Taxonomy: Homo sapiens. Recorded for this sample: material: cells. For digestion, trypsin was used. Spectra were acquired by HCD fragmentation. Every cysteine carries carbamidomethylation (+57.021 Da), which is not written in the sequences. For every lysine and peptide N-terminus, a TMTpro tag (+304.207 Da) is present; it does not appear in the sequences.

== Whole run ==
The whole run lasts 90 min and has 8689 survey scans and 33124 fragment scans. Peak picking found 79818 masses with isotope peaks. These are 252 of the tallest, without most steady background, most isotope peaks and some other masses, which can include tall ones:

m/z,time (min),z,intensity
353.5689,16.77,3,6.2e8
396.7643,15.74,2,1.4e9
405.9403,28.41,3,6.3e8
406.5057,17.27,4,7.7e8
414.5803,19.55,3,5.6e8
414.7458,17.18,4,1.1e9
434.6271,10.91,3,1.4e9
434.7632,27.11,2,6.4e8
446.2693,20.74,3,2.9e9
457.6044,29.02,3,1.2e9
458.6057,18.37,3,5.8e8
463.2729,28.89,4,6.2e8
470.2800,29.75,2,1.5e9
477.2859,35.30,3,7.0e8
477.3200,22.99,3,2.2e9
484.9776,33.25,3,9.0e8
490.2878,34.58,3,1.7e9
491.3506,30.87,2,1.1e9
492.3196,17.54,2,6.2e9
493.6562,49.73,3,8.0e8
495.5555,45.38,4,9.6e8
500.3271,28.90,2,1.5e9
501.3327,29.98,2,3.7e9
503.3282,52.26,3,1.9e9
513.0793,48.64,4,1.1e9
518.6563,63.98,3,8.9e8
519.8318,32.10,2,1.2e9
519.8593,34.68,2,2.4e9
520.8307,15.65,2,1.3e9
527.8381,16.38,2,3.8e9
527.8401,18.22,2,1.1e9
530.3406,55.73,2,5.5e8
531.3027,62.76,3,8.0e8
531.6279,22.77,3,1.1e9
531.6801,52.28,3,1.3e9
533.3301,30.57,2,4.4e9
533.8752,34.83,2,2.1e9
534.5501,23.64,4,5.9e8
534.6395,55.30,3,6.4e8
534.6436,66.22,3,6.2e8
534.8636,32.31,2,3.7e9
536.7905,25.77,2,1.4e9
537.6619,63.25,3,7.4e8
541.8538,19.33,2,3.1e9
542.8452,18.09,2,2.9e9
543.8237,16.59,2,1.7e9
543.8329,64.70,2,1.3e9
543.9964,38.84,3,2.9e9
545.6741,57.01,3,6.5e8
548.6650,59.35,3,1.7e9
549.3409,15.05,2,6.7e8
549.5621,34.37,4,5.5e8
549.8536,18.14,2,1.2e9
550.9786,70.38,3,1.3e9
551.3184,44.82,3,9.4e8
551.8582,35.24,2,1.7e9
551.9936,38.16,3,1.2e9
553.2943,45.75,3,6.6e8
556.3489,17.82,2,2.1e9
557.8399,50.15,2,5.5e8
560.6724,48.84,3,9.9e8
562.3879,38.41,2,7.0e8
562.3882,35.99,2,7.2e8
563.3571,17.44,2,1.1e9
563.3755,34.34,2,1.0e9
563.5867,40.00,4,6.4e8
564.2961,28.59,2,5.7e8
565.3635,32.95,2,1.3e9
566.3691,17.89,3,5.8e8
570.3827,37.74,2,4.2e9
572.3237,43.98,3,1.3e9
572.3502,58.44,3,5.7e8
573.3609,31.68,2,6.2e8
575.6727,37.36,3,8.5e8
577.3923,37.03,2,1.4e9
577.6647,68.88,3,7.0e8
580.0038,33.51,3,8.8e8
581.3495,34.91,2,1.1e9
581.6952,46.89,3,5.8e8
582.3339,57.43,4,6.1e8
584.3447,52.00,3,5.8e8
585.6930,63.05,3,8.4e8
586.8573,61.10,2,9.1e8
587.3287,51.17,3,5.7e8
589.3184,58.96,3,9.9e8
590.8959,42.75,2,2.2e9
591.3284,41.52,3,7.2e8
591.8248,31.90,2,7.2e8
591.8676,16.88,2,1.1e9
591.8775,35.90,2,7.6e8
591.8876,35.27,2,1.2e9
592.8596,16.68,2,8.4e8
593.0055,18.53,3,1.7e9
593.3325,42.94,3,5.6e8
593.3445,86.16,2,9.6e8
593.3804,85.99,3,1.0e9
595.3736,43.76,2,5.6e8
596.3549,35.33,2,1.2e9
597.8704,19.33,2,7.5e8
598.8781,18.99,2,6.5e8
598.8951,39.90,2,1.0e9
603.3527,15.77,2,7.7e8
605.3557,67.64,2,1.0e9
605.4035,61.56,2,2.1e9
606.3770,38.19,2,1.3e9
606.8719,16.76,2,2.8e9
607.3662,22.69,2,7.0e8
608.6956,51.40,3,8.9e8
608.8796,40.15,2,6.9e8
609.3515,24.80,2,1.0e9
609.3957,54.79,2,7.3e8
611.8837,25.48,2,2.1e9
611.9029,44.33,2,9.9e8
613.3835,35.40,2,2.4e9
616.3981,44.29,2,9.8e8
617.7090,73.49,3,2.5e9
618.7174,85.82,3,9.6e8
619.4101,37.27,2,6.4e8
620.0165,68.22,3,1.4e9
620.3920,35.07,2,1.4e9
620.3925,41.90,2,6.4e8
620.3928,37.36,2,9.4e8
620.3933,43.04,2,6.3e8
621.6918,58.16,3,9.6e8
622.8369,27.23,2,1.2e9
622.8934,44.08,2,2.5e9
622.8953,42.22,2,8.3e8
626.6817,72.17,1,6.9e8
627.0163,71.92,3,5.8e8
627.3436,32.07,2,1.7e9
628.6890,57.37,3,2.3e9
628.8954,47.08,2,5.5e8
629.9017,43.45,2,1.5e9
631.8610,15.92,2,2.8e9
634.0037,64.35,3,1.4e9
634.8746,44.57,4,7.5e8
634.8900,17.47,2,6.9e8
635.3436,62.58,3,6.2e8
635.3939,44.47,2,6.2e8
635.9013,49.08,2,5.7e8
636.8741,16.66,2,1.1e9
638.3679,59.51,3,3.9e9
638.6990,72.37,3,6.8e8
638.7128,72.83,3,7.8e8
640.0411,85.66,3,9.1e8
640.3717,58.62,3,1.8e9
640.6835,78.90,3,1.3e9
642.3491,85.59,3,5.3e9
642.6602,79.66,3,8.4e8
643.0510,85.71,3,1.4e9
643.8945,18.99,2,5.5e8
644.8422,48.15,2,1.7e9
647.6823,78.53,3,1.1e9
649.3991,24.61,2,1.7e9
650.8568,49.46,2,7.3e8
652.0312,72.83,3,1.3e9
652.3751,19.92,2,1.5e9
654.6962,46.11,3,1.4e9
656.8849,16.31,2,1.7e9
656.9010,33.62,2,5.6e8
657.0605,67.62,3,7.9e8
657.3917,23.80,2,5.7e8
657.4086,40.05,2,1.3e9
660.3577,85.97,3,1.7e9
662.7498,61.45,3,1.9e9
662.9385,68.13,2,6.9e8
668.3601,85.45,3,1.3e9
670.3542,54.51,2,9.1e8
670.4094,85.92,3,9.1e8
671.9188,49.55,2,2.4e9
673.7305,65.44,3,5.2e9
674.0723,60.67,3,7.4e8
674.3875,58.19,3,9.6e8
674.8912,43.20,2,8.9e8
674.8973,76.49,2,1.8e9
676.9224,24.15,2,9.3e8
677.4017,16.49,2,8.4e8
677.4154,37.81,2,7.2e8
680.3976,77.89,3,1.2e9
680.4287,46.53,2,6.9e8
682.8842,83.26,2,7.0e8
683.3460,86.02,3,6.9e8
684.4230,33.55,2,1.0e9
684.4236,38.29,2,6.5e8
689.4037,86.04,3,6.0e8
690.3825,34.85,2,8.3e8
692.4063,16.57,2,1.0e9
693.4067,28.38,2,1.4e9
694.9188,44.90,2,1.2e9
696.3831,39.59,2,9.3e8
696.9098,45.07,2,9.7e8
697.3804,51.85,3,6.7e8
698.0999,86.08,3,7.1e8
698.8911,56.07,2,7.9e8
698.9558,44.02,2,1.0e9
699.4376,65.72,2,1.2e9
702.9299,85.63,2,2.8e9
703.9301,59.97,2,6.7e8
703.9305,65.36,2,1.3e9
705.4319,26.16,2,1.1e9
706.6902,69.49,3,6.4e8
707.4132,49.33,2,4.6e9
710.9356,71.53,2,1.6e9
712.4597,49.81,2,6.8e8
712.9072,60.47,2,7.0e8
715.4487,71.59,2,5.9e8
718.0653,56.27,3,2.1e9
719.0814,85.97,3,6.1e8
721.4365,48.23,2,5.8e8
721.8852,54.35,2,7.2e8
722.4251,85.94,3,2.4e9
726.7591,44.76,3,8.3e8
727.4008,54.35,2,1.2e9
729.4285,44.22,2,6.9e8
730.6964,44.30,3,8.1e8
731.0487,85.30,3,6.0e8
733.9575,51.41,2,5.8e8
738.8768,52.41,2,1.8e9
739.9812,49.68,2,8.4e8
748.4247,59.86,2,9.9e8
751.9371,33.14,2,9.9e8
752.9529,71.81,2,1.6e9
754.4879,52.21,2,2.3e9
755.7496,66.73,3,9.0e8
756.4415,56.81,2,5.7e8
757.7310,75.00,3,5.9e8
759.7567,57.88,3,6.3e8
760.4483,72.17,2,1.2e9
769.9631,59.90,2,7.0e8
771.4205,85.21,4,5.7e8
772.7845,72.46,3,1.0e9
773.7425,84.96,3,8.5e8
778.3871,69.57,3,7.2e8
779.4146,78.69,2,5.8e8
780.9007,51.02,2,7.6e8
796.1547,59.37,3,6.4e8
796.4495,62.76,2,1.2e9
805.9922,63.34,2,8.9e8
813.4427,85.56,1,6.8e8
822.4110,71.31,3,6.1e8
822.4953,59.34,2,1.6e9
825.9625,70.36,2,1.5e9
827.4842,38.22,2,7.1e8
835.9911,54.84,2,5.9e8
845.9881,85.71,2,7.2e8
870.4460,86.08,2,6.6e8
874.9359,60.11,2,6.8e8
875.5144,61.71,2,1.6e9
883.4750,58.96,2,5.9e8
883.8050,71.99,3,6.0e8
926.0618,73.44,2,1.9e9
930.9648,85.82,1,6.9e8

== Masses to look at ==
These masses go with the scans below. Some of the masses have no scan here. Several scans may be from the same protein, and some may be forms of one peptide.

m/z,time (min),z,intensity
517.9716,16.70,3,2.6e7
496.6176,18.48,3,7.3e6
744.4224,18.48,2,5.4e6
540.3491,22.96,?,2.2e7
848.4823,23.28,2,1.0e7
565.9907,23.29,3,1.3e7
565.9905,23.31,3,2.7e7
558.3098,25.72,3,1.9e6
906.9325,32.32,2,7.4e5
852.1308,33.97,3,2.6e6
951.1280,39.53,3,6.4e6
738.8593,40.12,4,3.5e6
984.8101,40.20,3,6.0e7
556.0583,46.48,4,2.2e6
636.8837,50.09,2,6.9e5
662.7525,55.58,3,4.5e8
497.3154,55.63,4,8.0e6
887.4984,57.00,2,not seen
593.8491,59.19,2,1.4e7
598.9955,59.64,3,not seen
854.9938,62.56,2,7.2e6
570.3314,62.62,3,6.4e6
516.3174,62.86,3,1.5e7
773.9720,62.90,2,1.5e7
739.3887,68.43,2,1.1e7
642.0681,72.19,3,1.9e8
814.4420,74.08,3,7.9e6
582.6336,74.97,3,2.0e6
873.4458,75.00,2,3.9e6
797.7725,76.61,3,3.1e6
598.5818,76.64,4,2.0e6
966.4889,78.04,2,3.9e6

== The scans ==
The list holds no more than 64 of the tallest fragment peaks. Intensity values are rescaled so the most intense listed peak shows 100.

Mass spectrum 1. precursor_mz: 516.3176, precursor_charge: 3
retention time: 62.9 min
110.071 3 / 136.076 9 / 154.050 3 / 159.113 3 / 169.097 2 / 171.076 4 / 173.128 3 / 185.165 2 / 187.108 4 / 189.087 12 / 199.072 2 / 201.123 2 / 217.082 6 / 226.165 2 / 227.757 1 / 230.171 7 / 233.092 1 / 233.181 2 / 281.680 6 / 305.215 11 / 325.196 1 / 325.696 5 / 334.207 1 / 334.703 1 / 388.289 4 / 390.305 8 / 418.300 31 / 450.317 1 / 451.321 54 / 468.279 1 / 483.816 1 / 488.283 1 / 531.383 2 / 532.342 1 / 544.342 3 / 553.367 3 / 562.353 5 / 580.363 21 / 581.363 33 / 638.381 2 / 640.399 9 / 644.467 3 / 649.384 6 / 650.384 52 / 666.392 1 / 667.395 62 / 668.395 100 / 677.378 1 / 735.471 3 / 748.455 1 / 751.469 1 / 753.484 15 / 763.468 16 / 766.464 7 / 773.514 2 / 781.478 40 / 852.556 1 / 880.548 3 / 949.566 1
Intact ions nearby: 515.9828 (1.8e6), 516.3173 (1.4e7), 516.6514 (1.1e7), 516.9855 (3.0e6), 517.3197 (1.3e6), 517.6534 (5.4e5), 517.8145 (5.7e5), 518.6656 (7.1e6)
Fragment annotation: 451.321 is y1, 226.165 is y1^2, 580.363 is y2, 667.395 is y3, 766.464 is y4, 418.300 is b1, 581.363 is b2, 668.395 is b3, 781.478 is b4, 880.548 is b5, 562.353 is y2-18, 281.680 is y2-18^2, 649.384 is y3-18, 325.196 is y3-18^2, 748.455 is y4-18, 650.384 is b3-18, 763.468 is b4-18, 949.566 is b6-18, 390.305 is a1, 553.367 is a2, 640.399 is a3, 753.484 is a4, 852.556 is a5, 159.113 is int. VS-28, 169.097 is int. VS-18, 173.128 is int. SL-28, 187.108 is int. VS, 189.087 is int. SE-28, 199.072 is int. SE-18, 201.123 is int. SL, 217.082 is int. SE, 136.076 is Imm-Y, 305.215 is whole tag
Ranked matches: {"LYSLVSEK": "99%"}
Protein: Intraflagellar transport protein 81 homolog (IFT81, Q8WYA0)

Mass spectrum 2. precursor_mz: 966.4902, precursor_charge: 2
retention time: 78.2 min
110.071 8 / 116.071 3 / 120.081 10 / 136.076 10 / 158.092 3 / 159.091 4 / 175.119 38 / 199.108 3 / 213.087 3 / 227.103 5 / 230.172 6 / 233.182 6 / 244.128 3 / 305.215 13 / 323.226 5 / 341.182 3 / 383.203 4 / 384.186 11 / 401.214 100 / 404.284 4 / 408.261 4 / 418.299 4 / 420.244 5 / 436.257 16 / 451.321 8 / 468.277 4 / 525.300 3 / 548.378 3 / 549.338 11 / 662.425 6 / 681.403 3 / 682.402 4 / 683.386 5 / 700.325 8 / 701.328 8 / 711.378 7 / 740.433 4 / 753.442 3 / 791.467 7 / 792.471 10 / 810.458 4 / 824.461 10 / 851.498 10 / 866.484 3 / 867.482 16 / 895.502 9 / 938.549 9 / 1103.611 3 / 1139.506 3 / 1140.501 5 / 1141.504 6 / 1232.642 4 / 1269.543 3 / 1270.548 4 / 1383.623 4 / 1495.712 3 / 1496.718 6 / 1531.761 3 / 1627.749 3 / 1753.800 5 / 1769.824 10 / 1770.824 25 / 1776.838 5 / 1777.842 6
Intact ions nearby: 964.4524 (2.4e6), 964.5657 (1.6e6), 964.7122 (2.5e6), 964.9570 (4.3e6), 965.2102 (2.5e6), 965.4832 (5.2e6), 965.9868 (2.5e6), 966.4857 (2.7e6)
Fragment annotation: 175.119 is y1, 401.214 is y3, 700.325 is y6, 1139.506 is y9, 436.257 is b1, 549.338 is b2, 662.425 is b3, 791.467 is b4, 938.549 is b5, 158.092 is y1-17, 383.203 is y3-18, 384.186 is y3-17, 408.261 is a1, 199.108 is int. PE-28, 213.087 is int. PD, 227.103 is int. PE, 120.081 is Imm-F, 136.076 is Imm-Y, 305.215 is whole tag, 701.328 is y6 M+1, 792.471 is b4 M+1, 1140.501 is y9 M+1, 1141.504 is y9 M+2
Ranked matches: {"MLIEFYESPDPER selected as M+2": "99%"}
Protein: 1-acyl-sn-glycerol-3-phosphate acyltransferase epsilon (AGPAT5, Q9NUQ2)

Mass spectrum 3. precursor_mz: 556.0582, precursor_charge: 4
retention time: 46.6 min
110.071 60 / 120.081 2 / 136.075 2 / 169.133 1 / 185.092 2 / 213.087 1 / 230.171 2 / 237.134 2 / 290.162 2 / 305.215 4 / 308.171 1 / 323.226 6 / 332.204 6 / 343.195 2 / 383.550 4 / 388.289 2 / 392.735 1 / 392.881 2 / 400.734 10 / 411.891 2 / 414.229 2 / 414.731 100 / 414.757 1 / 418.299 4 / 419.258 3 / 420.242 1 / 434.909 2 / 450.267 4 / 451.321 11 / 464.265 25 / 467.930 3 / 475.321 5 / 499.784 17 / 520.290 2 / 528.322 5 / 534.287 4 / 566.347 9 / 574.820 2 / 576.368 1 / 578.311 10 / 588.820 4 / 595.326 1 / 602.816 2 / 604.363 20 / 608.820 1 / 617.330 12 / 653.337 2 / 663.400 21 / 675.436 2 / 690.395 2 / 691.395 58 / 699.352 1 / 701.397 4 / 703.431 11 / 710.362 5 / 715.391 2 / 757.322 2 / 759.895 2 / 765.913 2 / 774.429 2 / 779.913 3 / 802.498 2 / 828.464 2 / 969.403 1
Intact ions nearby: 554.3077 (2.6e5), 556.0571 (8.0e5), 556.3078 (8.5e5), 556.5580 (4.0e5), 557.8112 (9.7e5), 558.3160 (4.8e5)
Fragment annotation: nothing assigned
Ranked matches: unknown

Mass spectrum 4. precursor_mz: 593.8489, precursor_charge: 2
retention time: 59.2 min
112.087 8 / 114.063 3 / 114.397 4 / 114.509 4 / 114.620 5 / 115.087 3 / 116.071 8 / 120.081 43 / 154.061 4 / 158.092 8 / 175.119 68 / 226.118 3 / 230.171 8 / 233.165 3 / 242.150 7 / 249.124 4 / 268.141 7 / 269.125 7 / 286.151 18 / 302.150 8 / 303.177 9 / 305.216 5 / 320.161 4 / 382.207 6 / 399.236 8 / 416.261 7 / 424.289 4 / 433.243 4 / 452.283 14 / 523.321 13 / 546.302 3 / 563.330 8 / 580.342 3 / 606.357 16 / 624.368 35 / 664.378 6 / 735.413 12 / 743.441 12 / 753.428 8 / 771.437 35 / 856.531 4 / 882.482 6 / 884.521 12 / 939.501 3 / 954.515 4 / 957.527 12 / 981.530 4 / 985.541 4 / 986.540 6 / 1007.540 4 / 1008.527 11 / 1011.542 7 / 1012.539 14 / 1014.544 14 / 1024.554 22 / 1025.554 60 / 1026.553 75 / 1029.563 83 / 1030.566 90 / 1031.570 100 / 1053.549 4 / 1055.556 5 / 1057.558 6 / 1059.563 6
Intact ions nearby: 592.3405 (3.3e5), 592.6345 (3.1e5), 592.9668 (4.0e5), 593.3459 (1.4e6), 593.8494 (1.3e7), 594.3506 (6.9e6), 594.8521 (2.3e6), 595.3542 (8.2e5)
Fragment annotation: 175.119 is y1, 303.177 is y2, 416.261 is y3, 563.330 is y4, 664.378 is y5, 735.413 is y6, 452.283 is b1, 523.321 is b2, 624.368 is b3, 771.437 is b4, 884.521 is b5, 158.092 is y1-17, 286.151 is y2-17, 399.236 is y3-17, 546.302 is y4-17, 606.357 is b3-18, 753.428 is b4-18, 424.289 is a1, 743.441 is a4, 856.531 is a5, 302.150 is int. ATF-18, 320.161 is int. ATF, 433.243 is int. ATFL, 112.087 is Imm-R-17, 120.081 is Imm-F, 305.216 is whole tag
Ranked matches: {"FATFLQR": "99%"}
Protein: Exonuclease 1 (EXO1, Q9UQ84)

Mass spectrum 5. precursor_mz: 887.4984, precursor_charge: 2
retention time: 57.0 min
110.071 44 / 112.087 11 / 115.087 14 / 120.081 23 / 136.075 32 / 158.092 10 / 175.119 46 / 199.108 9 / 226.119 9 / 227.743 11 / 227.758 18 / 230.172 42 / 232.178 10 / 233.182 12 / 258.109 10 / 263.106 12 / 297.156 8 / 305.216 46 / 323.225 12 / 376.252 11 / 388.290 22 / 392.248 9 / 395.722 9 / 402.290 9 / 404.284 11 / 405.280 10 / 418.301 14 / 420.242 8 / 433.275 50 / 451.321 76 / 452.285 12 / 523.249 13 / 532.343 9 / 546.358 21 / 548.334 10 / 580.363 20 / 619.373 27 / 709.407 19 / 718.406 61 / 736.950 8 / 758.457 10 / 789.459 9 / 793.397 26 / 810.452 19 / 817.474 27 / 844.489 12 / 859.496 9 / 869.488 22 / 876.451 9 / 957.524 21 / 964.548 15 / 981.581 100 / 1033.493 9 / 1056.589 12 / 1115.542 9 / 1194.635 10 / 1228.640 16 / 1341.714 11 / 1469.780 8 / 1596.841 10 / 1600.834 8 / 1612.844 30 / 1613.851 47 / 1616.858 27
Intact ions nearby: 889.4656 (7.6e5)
Fragment annotation: 451.321 is y1, 580.363 is y2, 709.407 is y3, 810.452 is y4, 957.524 is y5, 1056.589 is y6, 1228.640 is y8, 1341.714 is y9, 433.275 is b1, 546.358 is b2, 718.406 is b4, 817.474 is b5, 964.548 is b6, 1194.635 is b8, 405.280 is a1, 120.081 is Imm-F, 305.216 is whole tag
Ranked matches: {"QLGDVFTEEK": "99%"}
Protein: Exonuclease 1 (EXO1, Q9UQ84)

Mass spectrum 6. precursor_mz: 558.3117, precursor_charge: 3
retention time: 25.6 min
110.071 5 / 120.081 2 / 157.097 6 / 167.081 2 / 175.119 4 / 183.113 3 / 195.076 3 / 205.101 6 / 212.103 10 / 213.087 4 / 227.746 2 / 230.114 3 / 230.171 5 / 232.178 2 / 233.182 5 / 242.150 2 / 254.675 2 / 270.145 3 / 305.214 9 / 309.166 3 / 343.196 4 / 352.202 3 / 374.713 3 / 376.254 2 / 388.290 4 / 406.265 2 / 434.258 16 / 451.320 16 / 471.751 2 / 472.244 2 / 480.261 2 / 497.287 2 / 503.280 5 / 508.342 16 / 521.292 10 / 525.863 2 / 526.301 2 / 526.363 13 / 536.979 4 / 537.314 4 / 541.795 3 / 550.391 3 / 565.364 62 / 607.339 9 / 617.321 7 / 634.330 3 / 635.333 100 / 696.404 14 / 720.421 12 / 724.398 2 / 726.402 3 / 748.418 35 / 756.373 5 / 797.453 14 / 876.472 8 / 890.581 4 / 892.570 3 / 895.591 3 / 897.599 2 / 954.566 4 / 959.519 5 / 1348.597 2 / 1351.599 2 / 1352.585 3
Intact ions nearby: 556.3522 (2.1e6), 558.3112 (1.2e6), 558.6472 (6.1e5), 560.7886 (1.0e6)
Fragment annotation: 451.320 is y1, 508.342 is y2, 254.675 is y2^2, 565.364 is y3, 696.404 is y4, 797.453 is y5, 434.258 is b1, 521.292 is b2, 635.333 is b3, 748.418 is b4, 876.472 is b5, 503.280 is b2-18, 617.321 is b3-18, 959.519 is b6-18, 406.265 is a1, 607.339 is a3, 720.421 is a4, 212.103 is int. QT-18, 230.114 is int. QT, 242.150 is int. IQ, 343.196 is int. IQT, 305.214 is whole tag
Ranked matches: {"ESNIQTMGGK": "99%"}
Protein: Gastrotropin (FABP6, P51161)

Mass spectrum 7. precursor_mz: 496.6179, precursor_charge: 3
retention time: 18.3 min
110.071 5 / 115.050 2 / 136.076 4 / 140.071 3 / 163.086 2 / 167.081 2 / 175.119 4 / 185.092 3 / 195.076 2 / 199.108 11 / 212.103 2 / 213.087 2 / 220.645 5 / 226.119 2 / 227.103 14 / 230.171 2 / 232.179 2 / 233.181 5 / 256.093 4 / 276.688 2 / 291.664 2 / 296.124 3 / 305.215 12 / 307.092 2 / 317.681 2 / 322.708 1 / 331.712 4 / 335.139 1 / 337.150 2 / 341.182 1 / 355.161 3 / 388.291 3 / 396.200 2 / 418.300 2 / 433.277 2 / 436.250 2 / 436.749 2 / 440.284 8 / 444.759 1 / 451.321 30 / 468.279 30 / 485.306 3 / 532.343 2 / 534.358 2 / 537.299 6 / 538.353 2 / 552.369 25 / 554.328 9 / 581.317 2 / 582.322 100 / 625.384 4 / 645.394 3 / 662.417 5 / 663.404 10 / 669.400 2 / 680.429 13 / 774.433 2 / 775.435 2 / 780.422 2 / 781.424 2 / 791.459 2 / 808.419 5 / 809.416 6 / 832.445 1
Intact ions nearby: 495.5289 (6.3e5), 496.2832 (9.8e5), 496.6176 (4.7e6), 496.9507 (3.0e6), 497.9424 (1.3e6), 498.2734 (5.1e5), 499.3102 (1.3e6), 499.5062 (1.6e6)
Fragment annotation: 451.321 is y1, 552.369 is y2, 276.688 is y2^2, 680.429 is y3, 468.279 is b1, 582.322 is b2, 808.419 is b4, 534.358 is y2-18, 662.417 is y3-18, 663.404 is y3-17, 331.712 is y3-18^2, 791.459 is y4-18, 444.759 is y5-18^2, 440.284 is a1, 554.328 is a2, 780.422 is a4, 199.108 is int. PE-28, 212.103 is int. NP, 227.103 is int. PE, 337.150 is int. PEQ-18, 355.161 is int. PEQ, 136.076 is Imm-Y, 305.215 is whole tag
Ranked matches: {"YNPEQTK": "95%"}
Protein: 1-acyl-sn-glycerol-3-phosphate acyltransferase epsilon (AGPAT5, Q9NUQ2)

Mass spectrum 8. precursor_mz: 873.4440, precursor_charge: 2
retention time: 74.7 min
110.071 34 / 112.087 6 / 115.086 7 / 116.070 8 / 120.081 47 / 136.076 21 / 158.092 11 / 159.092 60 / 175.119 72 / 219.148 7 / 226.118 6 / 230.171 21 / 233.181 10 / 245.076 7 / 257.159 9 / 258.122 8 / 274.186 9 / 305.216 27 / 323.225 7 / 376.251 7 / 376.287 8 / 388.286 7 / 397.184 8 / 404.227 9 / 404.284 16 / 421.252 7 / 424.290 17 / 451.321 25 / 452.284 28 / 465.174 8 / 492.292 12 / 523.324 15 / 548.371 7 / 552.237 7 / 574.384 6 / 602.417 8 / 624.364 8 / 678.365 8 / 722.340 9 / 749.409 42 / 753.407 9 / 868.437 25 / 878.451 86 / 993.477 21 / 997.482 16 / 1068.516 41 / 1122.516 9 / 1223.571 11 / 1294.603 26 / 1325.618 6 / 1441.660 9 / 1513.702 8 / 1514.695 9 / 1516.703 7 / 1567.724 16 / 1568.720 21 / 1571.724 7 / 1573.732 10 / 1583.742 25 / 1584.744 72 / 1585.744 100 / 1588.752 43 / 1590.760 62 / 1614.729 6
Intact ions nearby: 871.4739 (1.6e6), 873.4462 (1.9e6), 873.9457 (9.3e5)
Fragment annotation: 175.119 is y1, 274.186 is y2, 421.252 is y3, 492.292 is y4, 678.365 is y5, 749.409 is y6, 878.451 is y7, 993.477 is y8, 1122.516 is y9, 1223.571 is y10, 1294.603 is y11, 452.284 is b1, 523.324 is b2, 624.364 is b3, 753.407 is b4, 868.437 is b5, 997.482 is b6, 1068.516 is b7, 1325.618 is b9, 158.092 is y1-17, 257.159 is y2-17, 404.227 is y3-17, 424.290 is a1, 245.076 is int. ED, 258.122 is int. AW, 112.087 is Imm-R-17, 120.081 is Imm-F, 159.092 is Imm-W, 305.216 is whole tag
Ranked matches: {"FATEDEAWAFVR": "99%"}
Protein: Ribonuclease H1 (RNASEH1, O60930)

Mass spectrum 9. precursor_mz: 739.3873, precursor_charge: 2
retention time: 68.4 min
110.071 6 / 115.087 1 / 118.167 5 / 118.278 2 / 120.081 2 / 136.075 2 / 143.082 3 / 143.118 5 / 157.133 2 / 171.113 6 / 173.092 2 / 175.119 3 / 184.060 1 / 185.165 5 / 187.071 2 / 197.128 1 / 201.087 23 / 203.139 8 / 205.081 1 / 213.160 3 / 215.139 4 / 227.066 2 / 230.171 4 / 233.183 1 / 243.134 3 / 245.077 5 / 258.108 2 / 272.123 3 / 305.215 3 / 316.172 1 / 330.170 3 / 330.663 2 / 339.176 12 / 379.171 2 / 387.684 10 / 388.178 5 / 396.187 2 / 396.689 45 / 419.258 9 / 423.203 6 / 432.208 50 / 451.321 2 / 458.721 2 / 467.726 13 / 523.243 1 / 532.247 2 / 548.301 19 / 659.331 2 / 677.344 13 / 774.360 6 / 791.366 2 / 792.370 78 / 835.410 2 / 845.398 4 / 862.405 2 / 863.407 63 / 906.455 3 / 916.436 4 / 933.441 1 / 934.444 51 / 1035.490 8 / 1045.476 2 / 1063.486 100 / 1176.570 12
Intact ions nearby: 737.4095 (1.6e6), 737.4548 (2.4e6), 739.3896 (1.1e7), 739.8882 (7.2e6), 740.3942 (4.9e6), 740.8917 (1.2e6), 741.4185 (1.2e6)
Fragment annotation: 203.139 is y2, 419.258 is b1, 548.301 is b2, 677.344 is b3, 792.370 is b4, 863.407 is b5, 934.444 is b6, 1063.486 is b7, 1176.570 is b8, 659.331 is b3-18, 774.360 is b4-18, 845.398 is b5-18, 916.436 is b6-18, 1045.476 is b7-18, 835.410 is a5, 906.455 is a6, 1035.490 is a7, 115.087 is int. AA-28, 143.082 is int. AA, 143.118 is int. VA-28, 171.113 is int. VA, 173.092 is int. AE-28, 185.165 is int. LV-28, 187.071 is int. DA, 201.087 is int. AE, 213.160 is int. LV, 215.139 is int. EL-28, 227.066 is int. ED-18, 243.134 is int. EL, 245.077 is int. ED, 258.108 is int. DAA, 272.123 is int. AAE, 305.215 is whole tag
Ranked matches: {"NEEDAAELVAL": "99%"}
Protein: Ubiquitin-like modifier-activating enzyme 1 (UBA1, P22314)

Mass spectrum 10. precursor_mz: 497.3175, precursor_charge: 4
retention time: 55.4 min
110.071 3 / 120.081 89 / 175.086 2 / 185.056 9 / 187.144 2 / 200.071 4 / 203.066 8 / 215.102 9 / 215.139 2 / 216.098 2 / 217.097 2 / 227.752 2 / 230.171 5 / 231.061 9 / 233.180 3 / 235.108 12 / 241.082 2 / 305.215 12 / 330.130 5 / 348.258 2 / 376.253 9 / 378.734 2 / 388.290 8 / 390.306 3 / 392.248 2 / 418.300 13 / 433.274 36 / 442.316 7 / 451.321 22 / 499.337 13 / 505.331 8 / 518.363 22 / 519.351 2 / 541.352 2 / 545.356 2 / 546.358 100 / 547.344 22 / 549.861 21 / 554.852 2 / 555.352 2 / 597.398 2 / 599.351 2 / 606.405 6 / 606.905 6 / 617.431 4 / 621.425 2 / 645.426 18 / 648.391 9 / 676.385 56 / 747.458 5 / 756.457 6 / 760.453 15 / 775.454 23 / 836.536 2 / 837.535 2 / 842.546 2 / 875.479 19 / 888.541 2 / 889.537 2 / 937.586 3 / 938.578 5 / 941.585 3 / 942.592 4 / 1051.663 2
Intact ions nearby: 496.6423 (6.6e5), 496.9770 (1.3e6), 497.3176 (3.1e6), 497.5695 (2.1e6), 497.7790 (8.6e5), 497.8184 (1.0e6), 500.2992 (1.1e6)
Fragment annotation: 451.321 is y1, 442.316 is y2^2, 499.337 is y3^2, 549.861 is y4^2, 606.405 is y5^2, 418.300 is b1, 547.344 is b2, 676.385 is b3, 775.454 is b4, 888.541 is b5, 541.352 is y4-17^2, 597.398 is y5-18^2, 390.306 is a1, 519.351 is a2, 648.391 is a3, 747.458 is a4, 305.215 is whole tag, 606.905 is y5^2 M+1
Ranked matches: {"LEEVLTNKK": "99%"}
Protein: Glutathione S-transferase omega-1 (GSTO1, P78417)

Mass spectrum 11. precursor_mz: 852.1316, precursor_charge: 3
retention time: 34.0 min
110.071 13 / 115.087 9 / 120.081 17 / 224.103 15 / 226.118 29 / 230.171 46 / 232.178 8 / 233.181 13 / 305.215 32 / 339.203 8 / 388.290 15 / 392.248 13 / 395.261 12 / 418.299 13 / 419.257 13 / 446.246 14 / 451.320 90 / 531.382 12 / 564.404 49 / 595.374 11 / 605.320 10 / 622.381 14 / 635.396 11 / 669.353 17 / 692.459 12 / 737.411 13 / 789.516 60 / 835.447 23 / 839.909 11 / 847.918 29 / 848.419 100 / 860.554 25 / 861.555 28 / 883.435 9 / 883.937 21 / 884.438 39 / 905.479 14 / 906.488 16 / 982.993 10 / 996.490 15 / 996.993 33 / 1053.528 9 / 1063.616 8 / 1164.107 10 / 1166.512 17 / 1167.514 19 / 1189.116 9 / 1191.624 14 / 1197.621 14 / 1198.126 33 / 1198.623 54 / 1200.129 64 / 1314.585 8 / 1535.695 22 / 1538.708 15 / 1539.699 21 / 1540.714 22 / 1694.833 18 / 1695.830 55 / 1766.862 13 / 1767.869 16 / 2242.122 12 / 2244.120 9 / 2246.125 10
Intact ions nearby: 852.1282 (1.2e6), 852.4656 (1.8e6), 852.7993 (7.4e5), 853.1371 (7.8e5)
Fragment annotation: 451.320 is y1, 564.404 is y2, 692.459 is y3, 789.516 is y4, 395.261 is y4^2, 860.554 is y5, 419.257 is b1, 669.353 is b3, 1694.833 is b13, 847.918 is b13^2, 883.435 is b14^2, 905.479 is b5-17, 339.203 is int. PQL, 305.215 is whole tag, 906.488 is b5-17 M+1
Ranked matches: {"NYSPRPESGTVSDAPQLK": "90%"}
Protein: Exonuclease 1 (EXO1, Q9UQ84)

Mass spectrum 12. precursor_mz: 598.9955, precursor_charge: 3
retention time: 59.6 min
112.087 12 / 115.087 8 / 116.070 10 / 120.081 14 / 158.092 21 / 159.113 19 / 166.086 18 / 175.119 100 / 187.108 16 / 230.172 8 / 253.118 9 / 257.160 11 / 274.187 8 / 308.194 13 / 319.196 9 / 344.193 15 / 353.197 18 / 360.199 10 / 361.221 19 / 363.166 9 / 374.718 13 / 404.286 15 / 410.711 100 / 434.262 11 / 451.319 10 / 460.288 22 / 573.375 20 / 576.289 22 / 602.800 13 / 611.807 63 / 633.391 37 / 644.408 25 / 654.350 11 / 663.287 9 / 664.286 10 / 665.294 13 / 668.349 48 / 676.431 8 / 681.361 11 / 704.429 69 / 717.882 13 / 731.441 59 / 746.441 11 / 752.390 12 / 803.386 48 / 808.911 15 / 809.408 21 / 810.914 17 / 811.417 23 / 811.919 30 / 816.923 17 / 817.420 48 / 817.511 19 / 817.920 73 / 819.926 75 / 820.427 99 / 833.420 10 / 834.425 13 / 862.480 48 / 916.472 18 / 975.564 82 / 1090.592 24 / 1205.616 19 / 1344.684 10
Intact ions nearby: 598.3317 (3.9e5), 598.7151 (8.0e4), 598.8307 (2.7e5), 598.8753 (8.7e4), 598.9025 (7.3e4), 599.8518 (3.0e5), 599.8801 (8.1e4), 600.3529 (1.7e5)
Fragment annotation: 175.119 is y1, 274.187 is y2, 361.221 is y3, 460.288 is y4, 573.375 is y5, 644.408 is y6, 731.441 is y7, 862.480 is y8, 975.564 is y9, 1090.592 is y10, 1205.616 is y11, 681.361 is y12^2, 434.262 is b1, 353.197 is b3^2, 410.711 is b4^2, 576.289 is b7^2, 611.807 is b8^2, 668.349 is b9^2, 717.882 is b10^2, 158.092 is y1-17, 257.160 is y2-17, 344.193 is y3-17, 1344.684 is y12-17, 803.386 is b4-17, 916.472 is b5-17, 602.800 is b8-18^2, 752.390 is b11-18^2, 159.113 is int. VS-28, 187.108 is int. VS, 112.087 is Imm-R-17
Ranked matches: {"ERDDLMSALVSVR": "99%"}
Protein: Serologically defined colon cancer antigen 8 (SDCCAG8, Q86SQ7)

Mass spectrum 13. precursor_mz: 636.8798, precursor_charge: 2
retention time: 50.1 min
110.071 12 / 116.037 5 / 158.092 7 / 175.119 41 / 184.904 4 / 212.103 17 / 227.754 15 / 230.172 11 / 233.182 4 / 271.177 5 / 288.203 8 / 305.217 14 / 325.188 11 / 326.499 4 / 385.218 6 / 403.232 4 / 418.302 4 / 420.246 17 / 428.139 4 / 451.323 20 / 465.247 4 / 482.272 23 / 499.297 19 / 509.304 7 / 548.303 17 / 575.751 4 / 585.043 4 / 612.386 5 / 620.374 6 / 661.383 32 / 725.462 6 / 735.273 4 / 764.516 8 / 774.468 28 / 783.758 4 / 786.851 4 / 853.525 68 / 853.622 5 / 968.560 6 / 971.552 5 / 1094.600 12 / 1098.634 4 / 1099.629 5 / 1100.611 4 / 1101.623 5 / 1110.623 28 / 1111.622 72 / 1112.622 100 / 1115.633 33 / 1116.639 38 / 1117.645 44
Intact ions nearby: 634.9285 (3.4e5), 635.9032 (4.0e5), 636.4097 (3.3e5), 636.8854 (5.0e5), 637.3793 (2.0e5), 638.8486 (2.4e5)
Fragment annotation: 175.119 is y1, 288.203 is y2, 499.297 is y4, 612.386 is y5, 725.462 is y6, 853.525 is y7, 420.246 is b1, 548.303 is b2, 661.383 is b3, 774.468 is b4, 1098.634 is b7, 158.092 is y1-17, 271.177 is y2-17, 385.218 is y3-17, 482.272 is y4-17, 325.188 is int. LPN, 305.217 is whole tag, 1099.629 is b7 M+1
Ranked matches: {"DQLLPNLR": "90%"}
Protein: Pterin-4-alpha-carbinolamine dehydratase (PCBD1, P61457)

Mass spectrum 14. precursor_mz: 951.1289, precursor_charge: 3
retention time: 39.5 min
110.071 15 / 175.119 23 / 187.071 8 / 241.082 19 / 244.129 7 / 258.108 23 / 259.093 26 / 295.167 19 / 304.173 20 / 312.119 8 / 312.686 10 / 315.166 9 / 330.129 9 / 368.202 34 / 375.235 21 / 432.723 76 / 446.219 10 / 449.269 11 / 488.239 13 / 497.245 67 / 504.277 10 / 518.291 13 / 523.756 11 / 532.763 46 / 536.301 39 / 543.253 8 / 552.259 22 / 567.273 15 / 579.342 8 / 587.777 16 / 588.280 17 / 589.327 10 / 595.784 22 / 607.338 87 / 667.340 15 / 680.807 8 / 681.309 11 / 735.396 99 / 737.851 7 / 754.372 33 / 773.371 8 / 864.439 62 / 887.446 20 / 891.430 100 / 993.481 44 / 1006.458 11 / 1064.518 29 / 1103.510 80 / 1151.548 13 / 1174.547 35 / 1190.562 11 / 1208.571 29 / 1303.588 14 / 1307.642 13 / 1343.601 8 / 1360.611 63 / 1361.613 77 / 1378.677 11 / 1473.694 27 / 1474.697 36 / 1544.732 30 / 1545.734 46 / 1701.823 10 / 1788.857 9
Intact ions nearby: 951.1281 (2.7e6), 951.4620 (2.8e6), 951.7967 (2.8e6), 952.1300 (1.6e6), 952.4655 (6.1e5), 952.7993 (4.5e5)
Fragment annotation: 175.119 is y1, 375.235 is y3, 504.277 is y4, 667.340 is y5, 754.372 is y6, 891.430 is y7, 446.219 is y7^2, 1006.458 is y8, 1103.510 is y9, 552.259 is y9^2, 1174.547 is y10, 587.777 is y10^2, 1303.588 is y11, 1360.611 is y12, 680.807 is y12^2, 1473.694 is y13, 1544.732 is y14, 449.269 is b2, 536.301 is b3, 607.338 is b4, 735.396 is b5, 864.439 is b6, 993.481 is b7, 1064.518 is b8, 1151.548 is b9, 1208.571 is b10, 1307.642 is b11, 1378.677 is b12, 244.129 is y4-17^2, 543.253 is y9-18^2, 518.291 is b3-18, 589.327 is b4-18, 1190.562 is b10-18, 579.342 is a4, 187.071 is int. GE, 241.082 is int. EE-18, 258.108 is int. QE, 259.093 is int. EE, 312.119 is int. EEA-18, 315.166 is int. ASGV, 330.129 is int. EEA, 110.071 is Imm-H, 588.280 is y10^2 M+1, 681.309 is y12^2 M+1, 1361.613 is y12 M+1, 1474.697 is y13 M+1, 1545.734 is y14 M+1
Ranked matches: {"GSSAQEEASGVALGEAPDHSYESLR": "99%"}
Protein: Delta(3,5)-Delta(2,4)-dienoyl-CoA isomerase, mitochondrial (ECH1, Q13011)

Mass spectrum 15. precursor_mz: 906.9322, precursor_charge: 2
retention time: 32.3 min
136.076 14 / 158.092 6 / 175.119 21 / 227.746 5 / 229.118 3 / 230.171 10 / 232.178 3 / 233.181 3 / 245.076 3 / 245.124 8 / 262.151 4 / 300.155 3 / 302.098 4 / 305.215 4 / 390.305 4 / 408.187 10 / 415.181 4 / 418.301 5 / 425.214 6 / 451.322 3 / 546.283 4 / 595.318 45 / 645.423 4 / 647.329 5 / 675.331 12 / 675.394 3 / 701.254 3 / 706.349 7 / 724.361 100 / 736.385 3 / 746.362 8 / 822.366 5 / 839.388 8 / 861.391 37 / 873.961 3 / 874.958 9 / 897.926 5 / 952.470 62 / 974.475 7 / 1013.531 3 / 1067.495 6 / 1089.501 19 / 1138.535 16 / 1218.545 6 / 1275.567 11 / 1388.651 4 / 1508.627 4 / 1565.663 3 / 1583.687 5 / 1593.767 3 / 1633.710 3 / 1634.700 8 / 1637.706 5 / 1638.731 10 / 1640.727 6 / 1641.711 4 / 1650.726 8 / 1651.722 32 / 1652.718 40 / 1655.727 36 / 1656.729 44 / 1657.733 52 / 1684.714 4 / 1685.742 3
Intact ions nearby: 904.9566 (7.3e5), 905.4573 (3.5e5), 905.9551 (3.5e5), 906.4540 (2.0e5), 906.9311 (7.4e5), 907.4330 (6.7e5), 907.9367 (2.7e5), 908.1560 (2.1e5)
Fragment annotation: 175.119 is y1, 262.151 is y2, 425.214 is y3, 595.318 is y5, 724.361 is y6, 839.388 is y7, 952.470 is y8, 1067.495 is y9, 1138.535 is y10, 546.283 is b3, 675.331 is b4, 746.362 is b5, 861.391 is b6, 974.475 is b7, 1089.501 is b8, 1218.545 is b9, 1275.567 is b10, 1388.651 is b11, 1638.731 is b13, 158.092 is y1-17, 245.124 is y2-17, 408.187 is y3-17, 706.349 is y6-18, 822.366 is y7-17, 647.329 is a4, 897.926 is p-18^2, 229.118 is int. DI, 245.076 is int. DE, 300.155 is int. ADI, 302.098 is int. DEG, 415.181 is int. ADID, 136.076 is Imm-Y, 305.215 is whole tag
Ranked matches: {"N(-nh3)GSEADIDEGLYSR": "70%"}
Protein: Ubiquitin-like modifier-activating enzyme 1 (UBA1, P22314), if the peptide is right

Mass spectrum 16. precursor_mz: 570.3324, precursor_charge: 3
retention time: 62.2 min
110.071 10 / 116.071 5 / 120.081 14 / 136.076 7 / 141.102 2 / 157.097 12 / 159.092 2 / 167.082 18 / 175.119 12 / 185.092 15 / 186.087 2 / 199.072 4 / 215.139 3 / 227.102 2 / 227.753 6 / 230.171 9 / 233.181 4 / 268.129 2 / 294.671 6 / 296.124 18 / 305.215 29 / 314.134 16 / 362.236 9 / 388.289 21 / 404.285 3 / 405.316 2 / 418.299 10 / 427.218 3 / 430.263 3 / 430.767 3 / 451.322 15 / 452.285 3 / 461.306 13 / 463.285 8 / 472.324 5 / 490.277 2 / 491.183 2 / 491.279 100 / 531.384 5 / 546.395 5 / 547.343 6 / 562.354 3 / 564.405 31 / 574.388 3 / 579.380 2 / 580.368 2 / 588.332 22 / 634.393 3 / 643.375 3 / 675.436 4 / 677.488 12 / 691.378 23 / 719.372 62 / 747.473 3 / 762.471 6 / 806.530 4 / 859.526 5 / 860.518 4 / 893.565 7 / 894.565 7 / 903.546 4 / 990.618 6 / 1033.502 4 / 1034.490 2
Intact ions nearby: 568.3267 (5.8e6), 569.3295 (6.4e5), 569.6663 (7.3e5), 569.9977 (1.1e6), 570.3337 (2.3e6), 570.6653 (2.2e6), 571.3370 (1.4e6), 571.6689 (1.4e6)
Fragment annotation: 564.405 is y2, 677.488 is y3, 806.530 is y4, 893.565 is y5, 990.618 is y6, 362.236 is b1, 491.279 is b2, 588.332 is b3, 719.372 is b4, 546.395 is y2-18, 463.285 is a2, 691.378 is a4, 157.097 is int. PS-28, 167.082 is int. PS-18, 185.092 is int. PS, 227.102 is int. EP, 296.124 is int. PSE-18, 314.134 is int. PSE, 427.218 is int. PSEL, 675.436 is int. ELK, 762.471 is int. SELK, 859.526 is int. PSELK, 305.215 is whole tag, 894.565 is y5 M+1
Ranked matches: {"GEPMPSELKL": "99%"}
Protein: Glyoxylate reductase/hydroxypyruvate reductase (GRHPR, Q9UBQ7)

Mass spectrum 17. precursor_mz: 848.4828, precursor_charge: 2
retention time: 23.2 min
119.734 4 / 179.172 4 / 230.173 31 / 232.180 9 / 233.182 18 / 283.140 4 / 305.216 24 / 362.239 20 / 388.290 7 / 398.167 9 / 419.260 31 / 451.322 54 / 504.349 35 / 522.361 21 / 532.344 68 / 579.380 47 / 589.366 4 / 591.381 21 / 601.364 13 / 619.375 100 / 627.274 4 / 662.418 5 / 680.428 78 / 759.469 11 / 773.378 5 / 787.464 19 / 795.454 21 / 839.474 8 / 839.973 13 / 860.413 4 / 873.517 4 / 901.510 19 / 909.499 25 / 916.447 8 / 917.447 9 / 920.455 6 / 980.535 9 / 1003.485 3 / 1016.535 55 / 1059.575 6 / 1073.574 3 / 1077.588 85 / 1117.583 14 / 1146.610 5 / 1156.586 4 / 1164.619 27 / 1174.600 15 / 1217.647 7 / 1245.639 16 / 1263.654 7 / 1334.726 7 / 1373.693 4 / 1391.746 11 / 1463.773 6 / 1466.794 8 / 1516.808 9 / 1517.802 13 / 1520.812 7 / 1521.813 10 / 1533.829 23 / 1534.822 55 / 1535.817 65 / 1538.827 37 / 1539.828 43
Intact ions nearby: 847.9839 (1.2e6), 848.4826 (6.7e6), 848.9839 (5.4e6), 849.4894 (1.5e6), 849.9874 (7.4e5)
Fragment annotation: 451.322 is y1, 522.361 is y2, 579.380 is y3, 680.428 is y4, 795.454 is y5, 909.499 is y6, 980.535 is y7, 1077.588 is y8, 1164.619 is y9, 1334.726 is y11, 362.239 is b1, 419.260 is b2, 532.344 is b3, 619.375 is b4, 787.464 is b6, 901.510 is b7, 1016.535 is b8, 1117.583 is b9, 1174.600 is b10, 1245.639 is b11, 662.418 is y4-18, 1059.575 is y8-18, 1146.610 is y9-18, 601.364 is b4-18, 1156.586 is b10-18, 504.349 is a3, 591.381 is a4, 759.469 is a6, 873.517 is a7, 1217.647 is a11, 839.474 is p-18^2, 839.973 is p-17^2, 283.140 is int. PAN, 398.167 is int. PAND, 305.216 is whole tag
Ranked matches: {"GGLSPANDTGAK": "99%"}
Protein: Glycylpeptide N-tetradecanoyltransferase 1 (NMT1, P30419)

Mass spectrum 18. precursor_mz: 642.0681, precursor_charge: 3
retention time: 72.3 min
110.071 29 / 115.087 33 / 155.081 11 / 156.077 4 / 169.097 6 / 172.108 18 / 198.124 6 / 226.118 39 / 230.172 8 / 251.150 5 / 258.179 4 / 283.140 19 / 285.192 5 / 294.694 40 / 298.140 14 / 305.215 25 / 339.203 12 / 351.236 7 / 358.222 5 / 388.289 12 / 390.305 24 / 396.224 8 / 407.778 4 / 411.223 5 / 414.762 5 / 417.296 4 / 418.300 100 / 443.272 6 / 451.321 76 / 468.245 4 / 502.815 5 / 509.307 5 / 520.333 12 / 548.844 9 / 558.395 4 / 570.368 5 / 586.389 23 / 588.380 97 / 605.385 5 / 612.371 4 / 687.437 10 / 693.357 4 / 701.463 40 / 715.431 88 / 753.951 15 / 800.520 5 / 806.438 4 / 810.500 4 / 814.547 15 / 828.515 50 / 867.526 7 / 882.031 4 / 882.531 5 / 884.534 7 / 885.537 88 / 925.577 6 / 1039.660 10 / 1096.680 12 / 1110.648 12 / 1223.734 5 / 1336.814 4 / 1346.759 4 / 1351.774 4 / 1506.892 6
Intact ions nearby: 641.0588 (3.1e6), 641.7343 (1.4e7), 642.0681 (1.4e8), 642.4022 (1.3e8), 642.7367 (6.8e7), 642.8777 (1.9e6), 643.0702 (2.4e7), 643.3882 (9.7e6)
Fragment annotation: 451.321 is y1, 588.380 is y2, 294.694 is y2^2, 701.463 is y3, 351.236 is y3^2, 814.547 is y4, 407.778 is y4^2, 1039.660 is y6, 520.333 is y6^2, 1096.680 is y7, 548.844 is y7^2, 605.385 is y8^2, 1506.892 is y11, 753.951 is y11^2, 418.300 is b1, 586.389 is b3, 715.431 is b4, 828.515 is b5, 885.537 is b6, 1110.648 is b8, 1223.734 is b9, 1336.814 is b10, 570.368 is y2-18, 925.577 is y5-17, 810.500 is b5-18, 867.526 is b6-18, 390.305 is a1, 558.395 is a3, 687.437 is a4, 800.520 is a5, 155.081 is int. GP, 169.097 is int. PA, 198.124 is int. PQ-28, 226.118 is int. PQ, 251.150 is int. LH, 283.140 is int. GPQ, 298.140 is int. PAE, 339.203 is int. PQL, 396.224 is int. LGPQ, 411.223 is int. PAEL, 468.245 is int. PAELG, 110.071 is Imm-H, 305.215 is whole tag
Ranked matches: {"LPAELGPQLLHK": "99%"}
Protein: COMM domain-containing protein 8 (COMMD8, Q9NX08)

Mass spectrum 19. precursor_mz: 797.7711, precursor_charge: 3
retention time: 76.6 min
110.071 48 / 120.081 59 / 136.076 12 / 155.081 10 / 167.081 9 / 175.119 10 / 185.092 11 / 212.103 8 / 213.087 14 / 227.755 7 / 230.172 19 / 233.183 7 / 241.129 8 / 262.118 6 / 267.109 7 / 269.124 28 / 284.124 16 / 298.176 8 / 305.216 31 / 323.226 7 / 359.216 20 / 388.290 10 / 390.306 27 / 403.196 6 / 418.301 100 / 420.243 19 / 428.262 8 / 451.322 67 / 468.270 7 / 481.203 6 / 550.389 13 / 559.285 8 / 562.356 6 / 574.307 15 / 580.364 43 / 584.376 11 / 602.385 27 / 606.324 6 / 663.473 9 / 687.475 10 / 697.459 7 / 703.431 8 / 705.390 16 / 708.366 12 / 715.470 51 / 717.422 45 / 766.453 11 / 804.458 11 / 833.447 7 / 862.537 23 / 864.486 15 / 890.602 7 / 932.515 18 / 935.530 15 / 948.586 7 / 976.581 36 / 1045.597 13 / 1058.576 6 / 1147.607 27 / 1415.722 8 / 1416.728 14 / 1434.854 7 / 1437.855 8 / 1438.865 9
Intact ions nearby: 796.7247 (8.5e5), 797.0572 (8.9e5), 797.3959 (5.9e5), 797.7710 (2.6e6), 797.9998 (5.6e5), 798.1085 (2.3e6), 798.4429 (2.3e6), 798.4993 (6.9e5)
Fragment annotation: 451.322 is y1, 580.364 is y2, 717.422 is y3, 359.216 is y3^2, 864.486 is y4, 935.530 is y5, 468.270 is y5^2, 1147.607 is y7, 574.307 is y7^2, 1415.722 is y10, 708.366 is y10^2, 418.301 is b1, 602.385 is b3, 715.470 is b4, 862.537 is b5, 976.581 is b6, 562.356 is y2-18, 584.376 is b3-18, 697.459 is b4-18, 390.306 is a1, 687.475 is a4, 948.586 is a6, 155.081 is int. PG, 167.081 is int. PS-18, 185.092 is int. PS, 212.103 is int. NP, 213.087 is int. PD, 262.118 is int. FN, 267.109 is int. HE, 269.124 is int. NPG, 284.124 is int. PDA, 298.176 is int. PSL, 481.203 is int. PGNPD, 559.285 is int. PSLFN, 110.071 is Imm-H, 120.081 is Imm-F, 305.216 is whole tag, 1416.728 is y10 M+1
Ranked matches: {"LPSLFNPGNPDAFHEK": "99%"}
Protein: Conserved oligomeric Golgi complex subunit 2 (COG2, Q14746)

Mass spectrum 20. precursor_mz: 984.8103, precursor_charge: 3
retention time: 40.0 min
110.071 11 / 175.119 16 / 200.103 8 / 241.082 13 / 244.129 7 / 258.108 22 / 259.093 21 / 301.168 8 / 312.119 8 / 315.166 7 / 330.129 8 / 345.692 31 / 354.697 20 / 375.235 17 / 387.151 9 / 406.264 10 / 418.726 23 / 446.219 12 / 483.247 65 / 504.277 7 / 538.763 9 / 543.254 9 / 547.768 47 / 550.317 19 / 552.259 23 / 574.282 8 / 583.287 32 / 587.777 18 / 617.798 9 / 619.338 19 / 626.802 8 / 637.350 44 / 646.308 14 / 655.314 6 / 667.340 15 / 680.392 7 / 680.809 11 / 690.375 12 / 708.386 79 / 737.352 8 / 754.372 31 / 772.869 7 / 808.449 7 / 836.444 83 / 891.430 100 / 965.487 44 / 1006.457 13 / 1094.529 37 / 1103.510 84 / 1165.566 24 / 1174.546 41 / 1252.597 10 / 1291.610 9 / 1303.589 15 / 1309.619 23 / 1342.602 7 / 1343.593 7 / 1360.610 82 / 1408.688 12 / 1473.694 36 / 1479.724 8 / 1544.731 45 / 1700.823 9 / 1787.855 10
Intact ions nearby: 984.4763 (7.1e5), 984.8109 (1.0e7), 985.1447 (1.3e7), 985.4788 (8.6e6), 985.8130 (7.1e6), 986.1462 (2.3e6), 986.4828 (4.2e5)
Relative to scan 14, the neutral mass is about 101.04 Da heavier. Recurring here: that scan's y9^2, y10, y10^2, y11, y12, y12^2, y13 and y14. Shifted by that mass: that scan's b2 to 550.317 (b3 here), b3 to 637.350 (b4 here), b4 to 708.386 (b5 here), b5 to 836.444 (b6 here), b6 to 965.487 (b7 here).
Fragment annotation: 175.119 is y1, 375.235 is y3, 504.277 is y4, 667.340 is y5, 754.372 is y6, 891.430 is y7, 446.219 is y7^2, 1006.457 is y8, 1103.510 is y9, 552.259 is y9^2, 1174.546 is y10, 587.777 is y10^2, 1303.589 is y11, 1360.610 is y12, 680.809 is y12^2, 1473.694 is y13, 737.352 is y13^2, 1544.731 is y14, 772.869 is y14^2, 1700.823 is y16, 1787.855 is y17, 406.264 is b1, 550.317 is b3, 637.350 is b4, 708.386 is b5, 836.444 is b6, 965.487 is b7, 1094.529 is b8, 1165.566 is b9, 1252.597 is b10, 1309.619 is b11, 1408.688 is b12, 1479.724 is b13, 244.129 is y4-17^2, 543.254 is y9-18^2, 1342.602 is y12-18, 1343.593 is y12-17, 619.338 is b4-18, 690.375 is b5-18, 1291.610 is b11-18, 680.392 is a5, 808.449 is a6, 200.103 is int. AQ, 241.082 is int. EE-18, 258.108 is int. QE, 259.093 is int. EE, 312.119 is int. EEA-18, 315.166 is int. ASGV, 330.129 is int. EEA, 387.151 is int. QEE, 110.071 is Imm-H
Ranked matches: {"TGSSAQEEASGVALGEAPDHSYESLR": "99%"}
Protein: Delta(3,5)-Delta(2,4)-dienoyl-CoA isomerase, mitochondrial (ECH1, Q13011)

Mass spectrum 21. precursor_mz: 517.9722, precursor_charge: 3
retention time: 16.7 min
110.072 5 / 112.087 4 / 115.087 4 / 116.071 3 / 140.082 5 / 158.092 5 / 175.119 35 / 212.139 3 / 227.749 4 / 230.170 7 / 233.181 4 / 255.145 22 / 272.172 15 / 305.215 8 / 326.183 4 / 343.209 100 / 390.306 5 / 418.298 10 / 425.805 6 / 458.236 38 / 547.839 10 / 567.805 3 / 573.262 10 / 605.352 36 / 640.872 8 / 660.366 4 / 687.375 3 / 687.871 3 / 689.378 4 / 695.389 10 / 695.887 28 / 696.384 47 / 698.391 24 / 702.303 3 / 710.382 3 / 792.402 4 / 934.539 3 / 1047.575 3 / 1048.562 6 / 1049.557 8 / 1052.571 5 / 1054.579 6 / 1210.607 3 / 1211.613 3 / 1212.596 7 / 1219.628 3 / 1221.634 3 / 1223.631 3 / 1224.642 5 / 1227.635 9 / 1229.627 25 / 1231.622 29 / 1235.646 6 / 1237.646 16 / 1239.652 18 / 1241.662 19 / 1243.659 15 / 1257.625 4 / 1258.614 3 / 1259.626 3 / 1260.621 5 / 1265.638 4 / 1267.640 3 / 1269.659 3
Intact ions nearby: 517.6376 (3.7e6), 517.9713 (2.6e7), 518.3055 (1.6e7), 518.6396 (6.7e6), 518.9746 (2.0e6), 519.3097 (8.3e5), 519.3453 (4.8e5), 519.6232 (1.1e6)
Fragment annotation: 175.119 is y1, 272.172 is y2, 343.209 is y3, 458.236 is y4, 573.262 is y5, 702.303 is y6, 567.805 is y7^2, 418.298 is b1, 425.805 is b2^2, 547.839 is b4^2, 605.352 is b5^2, 640.872 is b6^2, 158.092 is y1-17, 255.145 is y2-17, 326.183 is y3-17, 390.306 is a1, 792.402 is int. KEDD, 112.087 is Imm-R-17, 305.215 is whole tag
Ranked matches: {"IKEDDAPR": "99%"}
Protein: Transcriptional repressor protein YY1 (YY1, P25490)

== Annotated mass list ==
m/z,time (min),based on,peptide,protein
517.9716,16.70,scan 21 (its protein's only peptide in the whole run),IKEDDAPR,YY1 (rests on one peptide)
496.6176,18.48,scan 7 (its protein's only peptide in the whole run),YNPEQTK,AGPAT5 (rests on one peptide)
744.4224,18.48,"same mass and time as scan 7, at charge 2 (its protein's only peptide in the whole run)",YNPEQTK,AGPAT5 (rests on one peptide)
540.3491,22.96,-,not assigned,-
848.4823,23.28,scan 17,GGLSPANDTGAK,NMT1
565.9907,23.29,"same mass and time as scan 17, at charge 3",GGLSPANDTGAK,NMT1
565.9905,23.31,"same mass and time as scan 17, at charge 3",GGLSPANDTGAK,NMT1
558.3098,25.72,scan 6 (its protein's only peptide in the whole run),ESNIQTMGGK,FABP6 (rests on one peptide)
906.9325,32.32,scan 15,N(-nh3)GSEADIDEGLYSR (uncertain),"UBA1, if the peptide is right"
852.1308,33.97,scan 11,NYSPRPESGTVSDAPQLK,EXO1
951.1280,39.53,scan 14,GSSAQEEASGVALGEAPDHSYESLR,ECH1
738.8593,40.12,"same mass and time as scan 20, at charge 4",TGSSAQEEASGVALGEAPDHSYESLR,ECH1
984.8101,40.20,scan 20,TGSSAQEEASGVALGEAPDHSYESLR,ECH1
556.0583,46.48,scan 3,not assigned,-
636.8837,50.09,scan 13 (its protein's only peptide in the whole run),DQLLPNLR,PCBD1 (rests on one peptide)
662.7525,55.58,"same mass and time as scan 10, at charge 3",LEEVLTNKK,GSTO1
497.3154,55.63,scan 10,LEEVLTNKK,GSTO1
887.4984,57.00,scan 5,QLGDVFTEEK,EXO1
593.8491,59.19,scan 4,FATFLQR,EXO1
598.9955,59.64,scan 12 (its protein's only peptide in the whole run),ERDDLMSALVSVR,SDCCAG8 (rests on one peptide)
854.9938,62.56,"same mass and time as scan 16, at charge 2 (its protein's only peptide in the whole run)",GEPMPSELKL,GRHPR (rests on one peptide)
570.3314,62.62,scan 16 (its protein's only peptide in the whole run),GEPMPSELKL,GRHPR (rests on one peptide)
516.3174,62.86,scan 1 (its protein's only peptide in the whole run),LYSLVSEK,IFT81 (rests on one peptide)
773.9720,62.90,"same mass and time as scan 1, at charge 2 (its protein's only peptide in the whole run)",LYSLVSEK,IFT81 (rests on one peptide)
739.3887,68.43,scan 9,NEEDAAELVAL,UBA1
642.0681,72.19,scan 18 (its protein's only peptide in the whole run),LPAELGPQLLHK,COMMD8 (rests on one peptide)
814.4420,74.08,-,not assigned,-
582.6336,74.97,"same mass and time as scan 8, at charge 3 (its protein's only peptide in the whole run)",FATEDEAWAFVR,RNASEH1 (rests on one peptide)
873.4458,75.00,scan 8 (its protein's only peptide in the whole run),FATEDEAWAFVR,RNASEH1 (rests on one peptide)
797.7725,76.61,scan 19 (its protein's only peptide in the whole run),LPSLFNPGNPDAFHEK,COG2 (rests on one peptide)
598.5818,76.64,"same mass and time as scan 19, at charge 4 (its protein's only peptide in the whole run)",LPSLFNPGNPDAFHEK,COG2 (rests on one peptide)
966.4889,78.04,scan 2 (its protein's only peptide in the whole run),MLIEFYESPDPER selected as M+2,AGPAT5 (rests on one peptide)

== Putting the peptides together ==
- Scans 2 and 7: 2 peptides of 1-acyl-sn-glycerol-3-phosphate acyltransferase epsilon (AGPAT5, Q9NUQ2). These scans cover residues 177-183 and 291-303 of its 364 residues.
- Scans 4, 5 and 11: 3 peptides of Exonuclease 1 (EXO1, Q9UQ84). These scans cover residues 205-214, 374-391 and 483-489 of its 846 residues.
- Scans 14 and 20: 2 peptides of Delta(3,5)-Delta(2,4)-dienoyl-CoA isomerase, mitochondrial (ECH1, Q13011). These scans cover residues 34-59 of its 328 residues.